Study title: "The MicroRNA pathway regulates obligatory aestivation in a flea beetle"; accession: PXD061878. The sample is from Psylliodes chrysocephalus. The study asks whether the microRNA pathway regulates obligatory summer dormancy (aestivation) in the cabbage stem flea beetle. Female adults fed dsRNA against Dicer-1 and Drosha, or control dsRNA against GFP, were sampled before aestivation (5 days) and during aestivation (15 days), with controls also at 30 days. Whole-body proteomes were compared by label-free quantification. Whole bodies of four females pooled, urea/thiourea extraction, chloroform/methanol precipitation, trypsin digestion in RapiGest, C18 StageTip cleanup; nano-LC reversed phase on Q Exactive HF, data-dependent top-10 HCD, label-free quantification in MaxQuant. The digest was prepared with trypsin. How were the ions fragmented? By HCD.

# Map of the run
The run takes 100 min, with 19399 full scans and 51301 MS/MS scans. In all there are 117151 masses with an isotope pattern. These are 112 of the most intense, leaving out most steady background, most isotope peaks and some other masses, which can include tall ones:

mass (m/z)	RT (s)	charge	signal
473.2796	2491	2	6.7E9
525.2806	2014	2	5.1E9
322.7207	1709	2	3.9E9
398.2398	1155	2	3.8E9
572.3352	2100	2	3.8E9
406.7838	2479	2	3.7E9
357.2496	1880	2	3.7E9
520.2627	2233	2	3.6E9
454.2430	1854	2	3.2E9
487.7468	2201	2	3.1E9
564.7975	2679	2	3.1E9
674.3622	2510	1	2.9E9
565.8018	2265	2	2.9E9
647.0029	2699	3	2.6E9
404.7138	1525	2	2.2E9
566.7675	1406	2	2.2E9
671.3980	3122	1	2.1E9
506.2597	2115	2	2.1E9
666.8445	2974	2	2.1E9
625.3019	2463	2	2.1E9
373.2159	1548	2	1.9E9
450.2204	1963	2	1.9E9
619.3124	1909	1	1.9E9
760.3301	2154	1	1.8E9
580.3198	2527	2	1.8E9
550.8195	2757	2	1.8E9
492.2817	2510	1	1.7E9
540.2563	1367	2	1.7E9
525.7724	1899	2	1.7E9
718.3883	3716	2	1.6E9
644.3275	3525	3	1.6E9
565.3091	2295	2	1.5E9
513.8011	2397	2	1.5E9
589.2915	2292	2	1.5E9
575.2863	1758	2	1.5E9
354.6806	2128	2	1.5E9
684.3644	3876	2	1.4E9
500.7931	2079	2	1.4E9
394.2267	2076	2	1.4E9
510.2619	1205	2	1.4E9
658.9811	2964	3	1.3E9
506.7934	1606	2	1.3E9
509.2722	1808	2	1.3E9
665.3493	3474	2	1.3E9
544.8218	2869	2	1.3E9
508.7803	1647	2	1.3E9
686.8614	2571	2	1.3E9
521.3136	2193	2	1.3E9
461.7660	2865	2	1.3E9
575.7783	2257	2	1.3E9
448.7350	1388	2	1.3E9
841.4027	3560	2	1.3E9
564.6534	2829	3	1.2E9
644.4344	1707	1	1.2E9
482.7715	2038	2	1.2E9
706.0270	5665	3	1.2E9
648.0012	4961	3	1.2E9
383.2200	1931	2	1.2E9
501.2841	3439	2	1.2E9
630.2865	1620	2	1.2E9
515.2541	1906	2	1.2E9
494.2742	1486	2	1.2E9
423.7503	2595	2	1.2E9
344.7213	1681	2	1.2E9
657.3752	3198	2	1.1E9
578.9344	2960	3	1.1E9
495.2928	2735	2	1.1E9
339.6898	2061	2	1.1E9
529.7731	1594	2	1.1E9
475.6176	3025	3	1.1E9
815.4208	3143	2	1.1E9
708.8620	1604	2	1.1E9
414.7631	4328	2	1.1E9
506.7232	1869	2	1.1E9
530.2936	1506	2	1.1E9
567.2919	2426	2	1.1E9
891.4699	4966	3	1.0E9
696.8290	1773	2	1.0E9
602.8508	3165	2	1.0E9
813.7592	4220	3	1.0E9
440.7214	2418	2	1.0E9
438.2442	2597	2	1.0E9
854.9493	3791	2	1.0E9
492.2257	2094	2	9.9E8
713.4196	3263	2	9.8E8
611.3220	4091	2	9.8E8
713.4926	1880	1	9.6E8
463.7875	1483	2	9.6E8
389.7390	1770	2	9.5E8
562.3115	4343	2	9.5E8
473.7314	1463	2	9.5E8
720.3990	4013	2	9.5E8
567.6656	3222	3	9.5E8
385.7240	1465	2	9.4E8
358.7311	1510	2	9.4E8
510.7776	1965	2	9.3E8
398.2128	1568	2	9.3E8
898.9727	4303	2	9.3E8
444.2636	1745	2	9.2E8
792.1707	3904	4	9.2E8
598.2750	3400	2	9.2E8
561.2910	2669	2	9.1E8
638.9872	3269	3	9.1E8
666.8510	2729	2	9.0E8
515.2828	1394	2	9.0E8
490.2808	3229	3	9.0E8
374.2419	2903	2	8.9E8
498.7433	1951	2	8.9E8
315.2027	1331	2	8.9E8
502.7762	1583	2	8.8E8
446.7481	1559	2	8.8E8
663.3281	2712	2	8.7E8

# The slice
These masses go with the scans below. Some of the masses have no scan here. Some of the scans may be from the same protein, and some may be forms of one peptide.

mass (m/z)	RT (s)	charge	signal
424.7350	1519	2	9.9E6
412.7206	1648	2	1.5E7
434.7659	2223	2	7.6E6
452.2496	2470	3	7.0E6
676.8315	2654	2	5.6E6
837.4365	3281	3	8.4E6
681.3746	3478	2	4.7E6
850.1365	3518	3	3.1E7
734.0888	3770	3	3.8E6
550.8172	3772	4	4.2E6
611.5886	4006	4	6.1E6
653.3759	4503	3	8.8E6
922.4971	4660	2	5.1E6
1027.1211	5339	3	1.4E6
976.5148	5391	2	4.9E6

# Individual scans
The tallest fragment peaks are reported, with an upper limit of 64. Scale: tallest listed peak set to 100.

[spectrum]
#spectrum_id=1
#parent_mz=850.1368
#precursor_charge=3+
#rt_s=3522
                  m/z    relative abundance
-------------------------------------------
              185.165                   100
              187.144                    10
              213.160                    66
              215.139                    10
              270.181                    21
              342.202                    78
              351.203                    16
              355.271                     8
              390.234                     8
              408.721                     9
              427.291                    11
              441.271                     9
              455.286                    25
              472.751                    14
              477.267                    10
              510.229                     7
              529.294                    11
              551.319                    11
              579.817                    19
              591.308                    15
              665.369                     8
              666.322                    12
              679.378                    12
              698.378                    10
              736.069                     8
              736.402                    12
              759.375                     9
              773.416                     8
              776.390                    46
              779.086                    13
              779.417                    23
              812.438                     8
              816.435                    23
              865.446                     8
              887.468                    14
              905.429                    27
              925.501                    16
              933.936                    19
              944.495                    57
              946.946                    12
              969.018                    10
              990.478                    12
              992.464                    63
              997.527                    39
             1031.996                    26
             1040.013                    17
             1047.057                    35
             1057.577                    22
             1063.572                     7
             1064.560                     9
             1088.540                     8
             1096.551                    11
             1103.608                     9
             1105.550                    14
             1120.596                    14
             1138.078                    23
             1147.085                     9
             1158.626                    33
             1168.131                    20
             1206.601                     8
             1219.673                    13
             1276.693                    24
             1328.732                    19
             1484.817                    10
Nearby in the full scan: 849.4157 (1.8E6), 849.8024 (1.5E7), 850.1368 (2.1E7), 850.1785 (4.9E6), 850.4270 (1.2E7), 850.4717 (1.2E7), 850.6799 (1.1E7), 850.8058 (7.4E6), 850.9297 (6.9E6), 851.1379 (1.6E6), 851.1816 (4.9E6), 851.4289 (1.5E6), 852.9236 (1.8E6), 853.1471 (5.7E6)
Peak labels: none made
Interpretation: no confident match

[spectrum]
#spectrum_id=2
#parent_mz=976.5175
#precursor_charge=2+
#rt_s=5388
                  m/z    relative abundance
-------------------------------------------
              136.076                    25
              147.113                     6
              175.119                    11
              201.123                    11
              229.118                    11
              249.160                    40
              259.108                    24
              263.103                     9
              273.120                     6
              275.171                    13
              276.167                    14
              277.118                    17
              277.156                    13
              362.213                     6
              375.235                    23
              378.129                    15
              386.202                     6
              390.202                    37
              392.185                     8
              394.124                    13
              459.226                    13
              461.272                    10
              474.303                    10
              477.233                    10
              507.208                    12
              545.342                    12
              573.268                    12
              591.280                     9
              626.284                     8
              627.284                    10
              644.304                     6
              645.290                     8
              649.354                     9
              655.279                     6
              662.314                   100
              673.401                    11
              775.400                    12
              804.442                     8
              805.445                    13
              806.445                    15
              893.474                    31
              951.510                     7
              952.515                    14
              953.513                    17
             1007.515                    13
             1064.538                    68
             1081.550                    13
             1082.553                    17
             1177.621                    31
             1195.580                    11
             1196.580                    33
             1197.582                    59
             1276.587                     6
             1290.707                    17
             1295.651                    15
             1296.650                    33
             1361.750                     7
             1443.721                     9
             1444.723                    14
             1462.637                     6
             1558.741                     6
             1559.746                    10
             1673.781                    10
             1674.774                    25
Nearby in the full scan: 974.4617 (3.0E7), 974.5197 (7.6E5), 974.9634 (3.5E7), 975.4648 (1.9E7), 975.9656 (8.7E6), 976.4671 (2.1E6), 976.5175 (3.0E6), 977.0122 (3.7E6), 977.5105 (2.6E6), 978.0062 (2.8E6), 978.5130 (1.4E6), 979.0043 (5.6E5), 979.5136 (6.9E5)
Peak labels: y1 147.113, y3 275.171, y5 461.272, y7 649.354, y9 893.474, y10 1007.515, y11 1064.538, y12 1177.621, y13 1290.707, y14 1361.750, b2 277.118, b3 390.202, b4 477.233, b5 591.280, b6 662.314, b7 775.400, y2-NH3 201.123, b2-H2O 259.108, b4-H2O 459.226, b5-H2O 573.268, b6-H2O 644.304, b6-NH3 645.290, internal-SNA 273.120, internal-LSNA 386.202
Interpretation: (ac)-SFLSNALIGNPFSTSVGAK (confidence 0.90)
Protein: TOM1-like protein 2 (PSYICH_LOCUS3238, A0A9P0CEP8)

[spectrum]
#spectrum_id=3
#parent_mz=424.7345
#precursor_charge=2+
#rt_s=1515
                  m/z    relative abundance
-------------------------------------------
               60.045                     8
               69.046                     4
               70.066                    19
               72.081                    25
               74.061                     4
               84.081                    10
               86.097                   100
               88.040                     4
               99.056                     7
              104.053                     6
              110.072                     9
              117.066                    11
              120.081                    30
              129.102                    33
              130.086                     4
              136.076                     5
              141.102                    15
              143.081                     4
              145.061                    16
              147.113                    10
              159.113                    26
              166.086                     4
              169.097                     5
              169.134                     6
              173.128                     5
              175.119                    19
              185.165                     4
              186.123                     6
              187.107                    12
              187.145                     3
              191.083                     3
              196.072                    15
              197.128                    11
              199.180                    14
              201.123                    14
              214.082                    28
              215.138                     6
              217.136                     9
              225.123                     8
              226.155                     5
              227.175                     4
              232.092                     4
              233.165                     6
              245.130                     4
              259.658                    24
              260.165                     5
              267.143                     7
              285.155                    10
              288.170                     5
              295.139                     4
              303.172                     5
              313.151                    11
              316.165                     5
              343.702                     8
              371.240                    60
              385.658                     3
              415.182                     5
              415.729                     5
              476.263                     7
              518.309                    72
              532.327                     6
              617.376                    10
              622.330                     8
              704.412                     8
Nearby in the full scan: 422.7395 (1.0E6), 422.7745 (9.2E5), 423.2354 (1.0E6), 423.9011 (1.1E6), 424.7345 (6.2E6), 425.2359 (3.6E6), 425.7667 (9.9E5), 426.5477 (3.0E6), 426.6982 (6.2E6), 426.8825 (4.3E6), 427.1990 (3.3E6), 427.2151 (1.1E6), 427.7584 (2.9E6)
Peak labels: y1 175.119, y3 371.240, y4 518.309, y4++ 259.658, y5 617.376, y6 704.412, b2 145.061, b3 232.092, y6-H2O++ 343.702, b3-H2O 214.082, b4-H2O 313.151, a2 117.066, precursor-H2O++ 415.729, internal-SV-CO 159.113, internal-SV-H2O 169.097, internal-PV-CO 169.134, internal-SV 187.107, internal-PV 197.128, internal-FP 245.130, immonium S 60.045, immonium P 70.066, immonium V 72.081, immonium F 120.081
Interpretation: GSSVFPVR (confidence 0.99)
Protein: CN hydrolase domain-containing protein (PSYICH_LOCUS14671, A0A9P0D7Q9)

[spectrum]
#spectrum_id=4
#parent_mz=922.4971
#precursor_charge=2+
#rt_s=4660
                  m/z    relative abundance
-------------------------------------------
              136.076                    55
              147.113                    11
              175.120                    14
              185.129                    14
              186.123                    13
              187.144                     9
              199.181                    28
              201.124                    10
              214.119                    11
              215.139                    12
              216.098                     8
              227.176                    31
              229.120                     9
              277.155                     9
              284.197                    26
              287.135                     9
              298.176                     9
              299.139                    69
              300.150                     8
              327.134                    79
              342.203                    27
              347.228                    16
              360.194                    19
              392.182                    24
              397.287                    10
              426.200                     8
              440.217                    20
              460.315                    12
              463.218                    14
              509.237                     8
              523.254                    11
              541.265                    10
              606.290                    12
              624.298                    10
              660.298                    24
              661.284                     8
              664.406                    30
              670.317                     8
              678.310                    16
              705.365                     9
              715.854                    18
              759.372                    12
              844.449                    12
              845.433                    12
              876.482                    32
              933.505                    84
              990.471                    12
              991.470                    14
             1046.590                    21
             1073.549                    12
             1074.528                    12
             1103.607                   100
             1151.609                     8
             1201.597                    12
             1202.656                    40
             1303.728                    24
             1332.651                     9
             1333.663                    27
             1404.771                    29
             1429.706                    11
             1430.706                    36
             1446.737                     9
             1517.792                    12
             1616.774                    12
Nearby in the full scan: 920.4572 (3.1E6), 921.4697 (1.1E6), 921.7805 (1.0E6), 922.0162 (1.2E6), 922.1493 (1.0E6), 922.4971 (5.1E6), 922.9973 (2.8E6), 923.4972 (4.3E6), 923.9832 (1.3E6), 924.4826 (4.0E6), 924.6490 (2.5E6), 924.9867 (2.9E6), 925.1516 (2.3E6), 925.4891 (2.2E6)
Peak labels: y1 147.113, y3 347.228, y4 460.315, y6 664.406, y8 876.482, y9 933.505, y10 1046.590, y11 1103.607, y13 1303.728, y14 1404.771, b2 327.134, b3 440.217, b4 541.265, b4-H2O 523.254, b5-H2O 624.298, a2 299.139, internal-LT-CO 187.144, internal-TV 201.124, internal-LT 215.139, internal-YL 277.155, immonium Y 136.076
Interpretation: YYLTTVGLGPDGFLSLK (confidence 0.99)
Protein: CN hydrolase domain-containing protein (PSYICH_LOCUS14671, A0A9P0D7Q9)

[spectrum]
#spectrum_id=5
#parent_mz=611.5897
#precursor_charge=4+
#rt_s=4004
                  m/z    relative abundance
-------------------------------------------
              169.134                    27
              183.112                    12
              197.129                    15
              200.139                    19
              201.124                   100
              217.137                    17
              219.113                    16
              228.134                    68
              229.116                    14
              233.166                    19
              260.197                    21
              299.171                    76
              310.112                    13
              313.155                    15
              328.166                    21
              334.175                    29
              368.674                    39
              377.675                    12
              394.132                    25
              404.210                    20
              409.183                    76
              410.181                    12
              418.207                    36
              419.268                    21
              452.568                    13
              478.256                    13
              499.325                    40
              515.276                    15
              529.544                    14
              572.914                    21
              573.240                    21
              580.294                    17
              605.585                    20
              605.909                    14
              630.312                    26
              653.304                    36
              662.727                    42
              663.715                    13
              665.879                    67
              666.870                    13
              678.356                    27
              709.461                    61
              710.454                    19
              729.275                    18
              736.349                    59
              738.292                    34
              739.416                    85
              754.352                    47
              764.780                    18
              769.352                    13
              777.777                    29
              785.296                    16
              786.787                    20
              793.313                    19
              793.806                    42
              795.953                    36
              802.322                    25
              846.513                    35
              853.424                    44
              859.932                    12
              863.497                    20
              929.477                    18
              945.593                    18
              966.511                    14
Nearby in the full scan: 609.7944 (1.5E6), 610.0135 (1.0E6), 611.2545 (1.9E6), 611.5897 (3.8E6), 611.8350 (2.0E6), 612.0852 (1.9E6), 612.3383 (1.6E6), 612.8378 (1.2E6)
Peak labels: y2 260.197, y5 499.325, y7 709.461, y8 846.513, y9 945.593, y13++ 665.879, y14++ 739.416, y15++ 795.953, b3 310.112, b4 409.183, b6 653.304, b7 754.352, b7++ 377.675, b8 853.424, b9 966.511, b7-H2O++ 368.674, b8-H2O++ 418.207, internal-VP-CO 169.134, internal-TV-H2O 183.112, internal-VP 197.129, internal-TV 201.124
Interpretation: HGDVPFTVLFGNDVVHPIPAAIK (confidence 0.90)
Protein: CN hydrolase domain-containing protein (PSYICH_LOCUS14671, A0A9P0D7Q9)

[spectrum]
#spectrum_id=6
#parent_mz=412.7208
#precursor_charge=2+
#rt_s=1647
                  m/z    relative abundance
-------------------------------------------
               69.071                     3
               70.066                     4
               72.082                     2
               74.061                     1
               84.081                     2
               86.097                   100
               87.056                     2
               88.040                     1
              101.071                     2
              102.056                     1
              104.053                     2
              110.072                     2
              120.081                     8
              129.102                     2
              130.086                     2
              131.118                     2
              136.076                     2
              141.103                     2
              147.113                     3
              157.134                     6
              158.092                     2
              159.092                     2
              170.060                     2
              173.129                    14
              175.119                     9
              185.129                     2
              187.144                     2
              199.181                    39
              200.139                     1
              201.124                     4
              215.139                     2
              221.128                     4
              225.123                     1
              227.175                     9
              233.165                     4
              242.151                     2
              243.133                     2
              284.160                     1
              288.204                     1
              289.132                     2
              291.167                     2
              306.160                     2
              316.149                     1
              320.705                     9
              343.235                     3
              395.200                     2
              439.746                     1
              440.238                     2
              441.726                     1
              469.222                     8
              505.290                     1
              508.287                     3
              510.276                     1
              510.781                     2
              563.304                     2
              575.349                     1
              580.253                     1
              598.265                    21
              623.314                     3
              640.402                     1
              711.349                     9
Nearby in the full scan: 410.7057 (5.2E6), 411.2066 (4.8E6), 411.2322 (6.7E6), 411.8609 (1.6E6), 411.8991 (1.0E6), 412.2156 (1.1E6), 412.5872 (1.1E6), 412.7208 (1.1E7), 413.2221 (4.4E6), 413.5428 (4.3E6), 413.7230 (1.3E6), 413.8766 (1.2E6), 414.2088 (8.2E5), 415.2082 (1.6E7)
Peak labels: none made
Interpretation: no reliable match

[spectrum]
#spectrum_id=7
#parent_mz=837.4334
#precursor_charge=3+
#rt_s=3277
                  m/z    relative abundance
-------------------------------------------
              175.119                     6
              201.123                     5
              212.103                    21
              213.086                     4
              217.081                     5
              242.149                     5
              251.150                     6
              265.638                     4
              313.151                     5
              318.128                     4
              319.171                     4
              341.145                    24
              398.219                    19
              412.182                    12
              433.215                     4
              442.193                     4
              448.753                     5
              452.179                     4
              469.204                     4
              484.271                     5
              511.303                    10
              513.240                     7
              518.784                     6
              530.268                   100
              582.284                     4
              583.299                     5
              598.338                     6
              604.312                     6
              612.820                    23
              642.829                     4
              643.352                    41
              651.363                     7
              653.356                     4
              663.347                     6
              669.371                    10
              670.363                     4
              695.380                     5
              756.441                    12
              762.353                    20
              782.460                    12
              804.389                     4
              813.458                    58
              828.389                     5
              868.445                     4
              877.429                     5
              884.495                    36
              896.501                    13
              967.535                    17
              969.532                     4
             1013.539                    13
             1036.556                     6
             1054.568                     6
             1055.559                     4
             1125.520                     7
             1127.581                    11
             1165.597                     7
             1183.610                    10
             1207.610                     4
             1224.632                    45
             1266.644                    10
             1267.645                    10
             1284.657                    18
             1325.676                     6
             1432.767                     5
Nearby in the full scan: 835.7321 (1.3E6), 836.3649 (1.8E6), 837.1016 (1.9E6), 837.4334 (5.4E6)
Peak labels: none made
Interpretation: unidentified
Several fragments fit a peptide of similar m/z: FIHLSALNASETPNEAGLLPNGSR [z=3] - y1 175.119, y3 319.171, b3 398.219, y4 433.215, b4 511.303, y5 530.268, b5 598.338, y6 643.352, b6 669.371, y7 756.441, b7 782.460, y8 813.458, y9 884.495, b8 896.501, b9 967.535, y10 1013.539, b10 1054.568, y11 1127.581, b11 1183.610, y12 1224.632, b12 1284.657, y13 1325.676

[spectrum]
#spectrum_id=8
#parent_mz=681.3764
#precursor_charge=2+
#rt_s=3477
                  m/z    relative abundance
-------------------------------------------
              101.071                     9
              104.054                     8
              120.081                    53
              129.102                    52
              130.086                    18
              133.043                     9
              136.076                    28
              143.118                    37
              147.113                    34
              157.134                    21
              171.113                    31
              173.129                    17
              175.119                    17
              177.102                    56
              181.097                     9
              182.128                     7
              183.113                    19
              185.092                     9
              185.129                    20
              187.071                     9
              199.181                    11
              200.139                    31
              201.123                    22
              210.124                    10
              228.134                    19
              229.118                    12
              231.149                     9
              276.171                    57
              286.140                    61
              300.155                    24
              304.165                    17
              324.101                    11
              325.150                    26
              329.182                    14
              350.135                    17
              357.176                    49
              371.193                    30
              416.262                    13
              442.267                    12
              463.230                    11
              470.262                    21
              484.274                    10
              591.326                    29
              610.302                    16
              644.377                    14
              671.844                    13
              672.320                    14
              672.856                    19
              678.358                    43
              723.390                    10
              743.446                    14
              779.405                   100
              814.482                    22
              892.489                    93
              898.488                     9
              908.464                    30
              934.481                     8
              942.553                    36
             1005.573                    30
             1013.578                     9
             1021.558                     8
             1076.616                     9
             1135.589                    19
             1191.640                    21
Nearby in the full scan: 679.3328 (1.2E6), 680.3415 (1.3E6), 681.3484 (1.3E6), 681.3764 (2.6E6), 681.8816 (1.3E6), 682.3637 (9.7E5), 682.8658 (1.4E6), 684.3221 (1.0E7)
Peak labels: y1 175.119, y2 276.171, y5 591.326, y6 678.358, y7 779.405, y8 892.489, y9 1005.573, y10 1076.616, y11 1191.640, b2 171.113, b3 286.140, b4 357.176, b5 470.262, a2 143.118, a4 329.182, a5 442.267, precursor-NH3++ 672.856, internal-AL-CO 157.134, internal-SP 185.092, internal-AL 185.129, internal-DA 187.071, internal-DAL 300.155, immonium F 120.081
Interpretation: AVDALLTSPFATR (confidence 0.99)
Protein: Translocation protein SEC62 (PSYICH_LOCUS7613, A0A9P0CQQ7)

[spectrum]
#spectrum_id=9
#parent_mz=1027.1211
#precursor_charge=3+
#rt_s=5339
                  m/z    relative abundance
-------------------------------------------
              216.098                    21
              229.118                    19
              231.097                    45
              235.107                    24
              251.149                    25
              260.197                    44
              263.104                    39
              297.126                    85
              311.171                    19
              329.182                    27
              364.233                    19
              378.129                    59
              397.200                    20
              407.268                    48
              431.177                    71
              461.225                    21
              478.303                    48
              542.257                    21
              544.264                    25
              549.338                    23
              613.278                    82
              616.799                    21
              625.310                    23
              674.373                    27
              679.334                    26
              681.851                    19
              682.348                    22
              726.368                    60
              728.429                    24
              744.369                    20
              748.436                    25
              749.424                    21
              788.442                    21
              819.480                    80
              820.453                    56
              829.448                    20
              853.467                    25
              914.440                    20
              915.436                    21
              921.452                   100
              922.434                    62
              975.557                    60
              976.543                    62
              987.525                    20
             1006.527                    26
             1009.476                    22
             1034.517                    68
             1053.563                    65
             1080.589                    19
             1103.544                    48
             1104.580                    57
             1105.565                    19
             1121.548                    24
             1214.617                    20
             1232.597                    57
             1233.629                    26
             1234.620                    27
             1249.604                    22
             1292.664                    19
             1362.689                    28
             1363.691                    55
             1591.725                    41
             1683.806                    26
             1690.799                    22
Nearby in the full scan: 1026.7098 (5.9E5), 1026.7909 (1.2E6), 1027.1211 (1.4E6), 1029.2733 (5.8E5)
Peak labels: y2 297.126, b2 251.149, b3 364.233, b6 679.334, b7++ 397.200, b8 921.452, b8++ 461.225, b9 1034.517, b10 1121.548, b11 1249.604, b11++ 625.310, b12 1362.689, b12++ 681.851, b15 1683.806, b10-H2O 1103.544, b11-NH3 1232.597, b11-NH3++ 616.799, a9 1006.527, internal-QLS-H2O 311.171, internal-QLS 329.182, internal-N(deam)DF 378.129, b12++ 13C 682.348, b12 13C 1363.691
Interpretation: LHIEGENQLSQLSAYVN(deam)DFDEFDDFM picked at isotope +2 (confidence 0.60); or LHIEGENQLSQLSAYVNDFDEFDDFM picked at isotope +3 (confidence 0.30)
The 1 Da shift has two readings: isotope or deamidation.
Protein: Eukaryotic translation initiation factor 3 subunit J (PSYICH_LOCUS13464, A0A9P0D799)

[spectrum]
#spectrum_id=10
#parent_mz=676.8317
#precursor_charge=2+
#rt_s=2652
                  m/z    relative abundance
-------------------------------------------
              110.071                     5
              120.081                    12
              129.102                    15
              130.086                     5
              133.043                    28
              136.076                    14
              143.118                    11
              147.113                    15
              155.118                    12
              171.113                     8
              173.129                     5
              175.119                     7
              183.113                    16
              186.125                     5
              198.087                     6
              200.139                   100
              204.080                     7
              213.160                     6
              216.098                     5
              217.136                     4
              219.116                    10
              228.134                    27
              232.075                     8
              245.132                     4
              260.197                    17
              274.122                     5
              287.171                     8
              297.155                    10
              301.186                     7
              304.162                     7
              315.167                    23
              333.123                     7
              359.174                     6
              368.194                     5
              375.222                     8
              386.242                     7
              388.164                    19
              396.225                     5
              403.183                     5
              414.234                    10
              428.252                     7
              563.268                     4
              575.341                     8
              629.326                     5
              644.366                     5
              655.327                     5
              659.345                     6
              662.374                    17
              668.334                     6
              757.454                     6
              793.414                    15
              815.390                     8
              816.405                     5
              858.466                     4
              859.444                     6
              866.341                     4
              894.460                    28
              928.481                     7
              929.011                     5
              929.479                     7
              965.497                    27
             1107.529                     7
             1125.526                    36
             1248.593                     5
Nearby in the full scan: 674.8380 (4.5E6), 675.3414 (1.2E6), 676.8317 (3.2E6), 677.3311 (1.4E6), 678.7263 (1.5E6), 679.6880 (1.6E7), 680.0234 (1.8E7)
Peak labels: y1 147.113, y2 260.197, y3 375.222, y5 575.341, y6 662.374, y7 793.414, y8 894.460, y9 965.497, y10 1125.526, y10++ 563.268, b2 228.134, b3 388.164, y1-H2O 129.102, y1-NH3 130.086, y6-H2O 644.366, a2 200.139, internal-C(cam)A-CO 204.080, internal-C(cam)A 232.075, internal-LC(cam) 274.122, internal-C(cam)AT 333.123, internal-SSLD 403.183, immonium C(cam) 133.043
Interpretation: NLC(cam)ATMSSLDIK (confidence 0.99)
Protein: Eukaryotic translation initiation factor 3 subunit J (PSYICH_LOCUS13464, A0A9P0D799)

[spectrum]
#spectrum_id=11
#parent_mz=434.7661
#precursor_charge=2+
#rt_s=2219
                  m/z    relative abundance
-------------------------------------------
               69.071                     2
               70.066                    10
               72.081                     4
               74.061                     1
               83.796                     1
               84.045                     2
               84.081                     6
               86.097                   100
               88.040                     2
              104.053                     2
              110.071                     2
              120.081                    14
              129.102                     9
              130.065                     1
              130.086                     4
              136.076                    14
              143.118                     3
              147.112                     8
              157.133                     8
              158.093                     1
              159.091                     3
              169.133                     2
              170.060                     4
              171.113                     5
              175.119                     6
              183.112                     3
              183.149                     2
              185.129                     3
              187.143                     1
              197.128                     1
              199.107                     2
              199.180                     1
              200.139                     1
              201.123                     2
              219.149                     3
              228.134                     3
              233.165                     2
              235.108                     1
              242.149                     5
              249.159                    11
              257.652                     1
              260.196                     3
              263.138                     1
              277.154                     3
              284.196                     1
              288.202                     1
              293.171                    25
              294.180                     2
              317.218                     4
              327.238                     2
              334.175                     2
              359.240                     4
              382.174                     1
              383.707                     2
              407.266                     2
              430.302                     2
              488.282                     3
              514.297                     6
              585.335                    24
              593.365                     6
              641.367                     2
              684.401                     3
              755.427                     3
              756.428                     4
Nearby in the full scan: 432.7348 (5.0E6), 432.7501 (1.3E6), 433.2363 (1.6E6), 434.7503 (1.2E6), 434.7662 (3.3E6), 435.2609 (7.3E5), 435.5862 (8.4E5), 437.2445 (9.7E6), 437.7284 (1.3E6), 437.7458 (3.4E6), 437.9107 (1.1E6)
Peak labels: y1 175.119, y2 288.202, y3 359.240, y4 488.282, y5 585.335, y5++ 293.171, b2 171.113, b3 284.196, y1-NH3 158.093, a2 143.118, internal-AL-CO 157.133, internal-AL 185.129, immonium P 70.066, immonium E-H2O 84.045, immonium L/I 86.097
Interpretation: LGIPEALR (confidence 0.99)
Protein: Rab GTPase-activating protein 1-like (PSYICH_LOCUS10338, A0A9P0CZH1)

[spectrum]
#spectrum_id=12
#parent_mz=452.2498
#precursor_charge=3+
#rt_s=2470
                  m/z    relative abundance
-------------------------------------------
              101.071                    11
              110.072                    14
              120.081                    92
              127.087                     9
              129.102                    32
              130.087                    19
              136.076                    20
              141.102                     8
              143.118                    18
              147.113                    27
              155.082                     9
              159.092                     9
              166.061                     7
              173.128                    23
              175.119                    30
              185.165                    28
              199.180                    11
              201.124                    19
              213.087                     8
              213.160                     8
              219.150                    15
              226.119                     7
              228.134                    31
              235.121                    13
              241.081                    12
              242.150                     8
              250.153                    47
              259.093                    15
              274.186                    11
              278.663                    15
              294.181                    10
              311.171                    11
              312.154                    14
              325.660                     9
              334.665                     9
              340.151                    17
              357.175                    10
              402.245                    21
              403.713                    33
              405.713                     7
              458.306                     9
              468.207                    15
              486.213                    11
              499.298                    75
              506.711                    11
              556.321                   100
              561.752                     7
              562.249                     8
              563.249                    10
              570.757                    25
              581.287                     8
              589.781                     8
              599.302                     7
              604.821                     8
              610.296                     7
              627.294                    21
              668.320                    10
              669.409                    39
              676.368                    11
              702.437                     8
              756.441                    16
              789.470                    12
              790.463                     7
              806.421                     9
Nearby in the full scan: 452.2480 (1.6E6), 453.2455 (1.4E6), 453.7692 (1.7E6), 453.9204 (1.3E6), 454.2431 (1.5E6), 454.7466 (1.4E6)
Peak labels: y1 175.119, y2 274.186, y3 402.245, y4 499.298, y4++ 250.153, y5 556.321, y5++ 278.663, y6 669.409, y7 756.441, b2 259.093, b4 486.213, b5 599.302, b2-H2O 241.081, b3-H2O 340.151, b4-H2O 468.207, b5-H2O 581.287, b6-H2O 668.320, internal-EVQ 357.175, immonium Q 101.071
Interpretation: EEVQLSLGPQVR (confidence 0.99)
Protein: 40S ribosomal protein S14 (PSYICH_LOCUS3002, A0A9P0CHP1)

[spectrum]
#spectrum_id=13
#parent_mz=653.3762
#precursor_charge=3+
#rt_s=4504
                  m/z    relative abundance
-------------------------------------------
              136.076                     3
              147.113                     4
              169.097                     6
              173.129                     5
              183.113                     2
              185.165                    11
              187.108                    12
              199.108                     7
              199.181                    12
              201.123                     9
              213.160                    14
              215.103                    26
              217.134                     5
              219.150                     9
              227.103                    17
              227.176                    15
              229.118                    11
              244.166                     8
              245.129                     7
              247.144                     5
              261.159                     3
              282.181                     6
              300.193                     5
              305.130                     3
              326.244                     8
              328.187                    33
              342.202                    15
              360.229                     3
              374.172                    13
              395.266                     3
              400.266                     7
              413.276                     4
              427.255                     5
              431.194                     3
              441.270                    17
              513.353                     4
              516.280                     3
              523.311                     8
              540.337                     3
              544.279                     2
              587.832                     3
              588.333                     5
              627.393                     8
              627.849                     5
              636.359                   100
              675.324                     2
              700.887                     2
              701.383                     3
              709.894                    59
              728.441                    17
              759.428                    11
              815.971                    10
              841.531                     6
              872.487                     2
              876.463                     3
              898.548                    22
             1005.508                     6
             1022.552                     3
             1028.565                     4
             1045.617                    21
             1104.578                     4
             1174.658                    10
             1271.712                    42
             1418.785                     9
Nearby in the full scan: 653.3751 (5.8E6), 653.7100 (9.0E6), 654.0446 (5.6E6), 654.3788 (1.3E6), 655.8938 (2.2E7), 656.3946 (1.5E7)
Peak labels: y1 147.113, y2 244.166, y3 400.266, y4 513.353, y5 627.393, y6 728.441, y7 841.531, y8 898.548, y9 1045.617, y9++ 523.311, y10 1174.658, y10++ 587.832, y11 1271.712, y11++ 636.359, y12 1418.785, y12++ 709.894, y13++ 759.428, y14++ 815.971, b2 215.103, b3 328.187, b4 441.270, b5 540.337, y11-NH3++ 627.849, y12-H2O++ 700.887, y12-NH3++ 701.383, a2 187.108, a3 300.193, a4 413.276, internal-LV-CO 185.165, internal-PE-CO 199.108, internal-IL-CO 199.181, internal-DI-CO 201.123, internal-LV 213.160, internal-FP-CO 217.134, internal-VF-CO 219.150, internal-PE 227.103, internal-IL 227.176, internal-DI 229.118, internal-FP 245.129, internal-VF 247.144, internal-ILV 326.244, internal-DIL 342.202, internal-LVF 360.229, internal-FPE 374.172, internal-PEFG 431.194, internal-PEFGL 544.279, y10++ 13C 588.333
Interpretation: VDILVFPEFGLTNIRPK (confidence 0.99)
Protein: CN hydrolase domain-containing protein (PSYICH_LOCUS14671, A0A9P0D7Q9)

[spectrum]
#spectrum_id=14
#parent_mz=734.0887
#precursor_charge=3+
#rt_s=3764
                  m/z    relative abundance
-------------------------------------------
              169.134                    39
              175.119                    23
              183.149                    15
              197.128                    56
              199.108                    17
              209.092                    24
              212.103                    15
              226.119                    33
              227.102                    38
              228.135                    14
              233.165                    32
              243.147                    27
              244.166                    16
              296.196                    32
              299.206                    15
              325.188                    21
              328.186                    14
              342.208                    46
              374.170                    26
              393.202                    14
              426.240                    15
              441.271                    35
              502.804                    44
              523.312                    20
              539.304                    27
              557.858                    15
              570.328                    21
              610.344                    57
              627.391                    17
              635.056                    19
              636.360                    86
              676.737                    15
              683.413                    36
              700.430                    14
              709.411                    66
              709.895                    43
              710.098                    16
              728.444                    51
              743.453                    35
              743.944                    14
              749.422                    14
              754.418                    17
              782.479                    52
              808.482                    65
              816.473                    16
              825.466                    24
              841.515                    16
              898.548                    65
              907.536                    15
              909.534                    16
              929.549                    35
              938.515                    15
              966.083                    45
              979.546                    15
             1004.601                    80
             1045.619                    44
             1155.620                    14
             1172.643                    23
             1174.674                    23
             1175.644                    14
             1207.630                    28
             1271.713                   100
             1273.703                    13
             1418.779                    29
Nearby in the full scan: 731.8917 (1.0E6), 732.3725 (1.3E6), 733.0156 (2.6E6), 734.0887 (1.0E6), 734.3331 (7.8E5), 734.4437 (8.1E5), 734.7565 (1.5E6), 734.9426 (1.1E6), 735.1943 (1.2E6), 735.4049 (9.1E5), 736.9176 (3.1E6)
Compared with scan 13, the neutral mass is about 242.14 Da heavier. Shared peaks include scan 13's y8, y9, y9++, y10, y11, y11++, y12 and y12++. Moved by the same mass: scan 13's b3 to 570.328 (b5 here), b4 to 683.413 (b6 here), b5 to 782.479 (b7 here).
Peak labels: y2 244.166, y5 627.391, y6 728.444, y8 898.548, y9 1045.619, y9++ 523.312, y10 1174.674, y11 1271.713, y11++ 636.360, y12 1418.779, y12++ 709.895, b2 243.147, b5 570.328, b6 683.413, b7 782.479, b8 929.549, b2-NH3 226.119, b3-NH3 325.188, internal-PE-CO 199.108, internal-PE-H2O 209.092, internal-PE 227.102, internal-NI 228.135, internal-VDI 328.186, internal-FPE 374.170, internal-VDIL 441.271
Interpretation: NKVDILVFPEFGLTNIRPK (confidence 0.99)
Protein: CN hydrolase domain-containing protein (PSYICH_LOCUS14671, A0A9P0D7Q9)

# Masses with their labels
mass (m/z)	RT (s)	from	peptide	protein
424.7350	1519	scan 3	GSSVFPVR	CN hydrolase domain-containing protein (A0A9P0D7Q9)
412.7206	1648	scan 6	unlabelled	-
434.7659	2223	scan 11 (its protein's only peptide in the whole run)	LGIPEALR	Rab GTPase-activating protein 1-like (A0A9P0CZH1) (rests on one peptide)
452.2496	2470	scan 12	EEVQLSLGPQVR	40S ribosomal protein S14 (A0A9P0CHP1)
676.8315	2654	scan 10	NLC(cam)ATMSSLDIK	Eukaryotic translation initiation factor 3 subunit J (A0A9P0D799)
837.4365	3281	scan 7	unlabelled	-
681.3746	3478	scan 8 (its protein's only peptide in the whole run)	AVDALLTSPFATR	Translocation protein SEC62 (A0A9P0CQQ7) (rests on one peptide)
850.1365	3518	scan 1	unlabelled	-
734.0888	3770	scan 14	NKVDILVFPEFGLTNIRPK	CN hydrolase domain-containing protein (A0A9P0D7Q9)
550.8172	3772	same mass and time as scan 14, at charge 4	NKVDILVFPEFGLTNIRPK	CN hydrolase domain-containing protein (A0A9P0D7Q9)
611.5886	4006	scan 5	HGDVPFTVLFGNDVVHPIPAAIK	CN hydrolase domain-containing protein (A0A9P0D7Q9)
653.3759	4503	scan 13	VDILVFPEFGLTNIRPK	CN hydrolase domain-containing protein (A0A9P0D7Q9)
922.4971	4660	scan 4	YYLTTVGLGPDGFLSLK	CN hydrolase domain-containing protein (A0A9P0D7Q9)
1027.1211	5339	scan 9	LHIEGENQLSQLSAYVN(deam)DFDEFDDFM picked at isotope +2 (uncertain)	Eukaryotic translation initiation factor 3 subunit J (A0A9P0D799)
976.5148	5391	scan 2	(ac)-SFLSNALIGNPFSTSVGAK	TOM1-like protein 2 (A0A9P0CEP8)

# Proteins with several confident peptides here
- Scans 3, 4, 5, 13 and 14: 5 peptides of CN hydrolase domain-containing protein (PSYICH_LOCUS14671, A0A9P0D7Q9). These scans cover residues 59-77, 134-150, 180-202 and 292-299 of its 514 residues.
- Scans 9 and 10: 2 peptides of Eukaryotic translation initiation factor 3 subunit J (PSYICH_LOCUS13464, A0A9P0D799). These scans cover residues 172-183 and 215-240 of its 240 residues.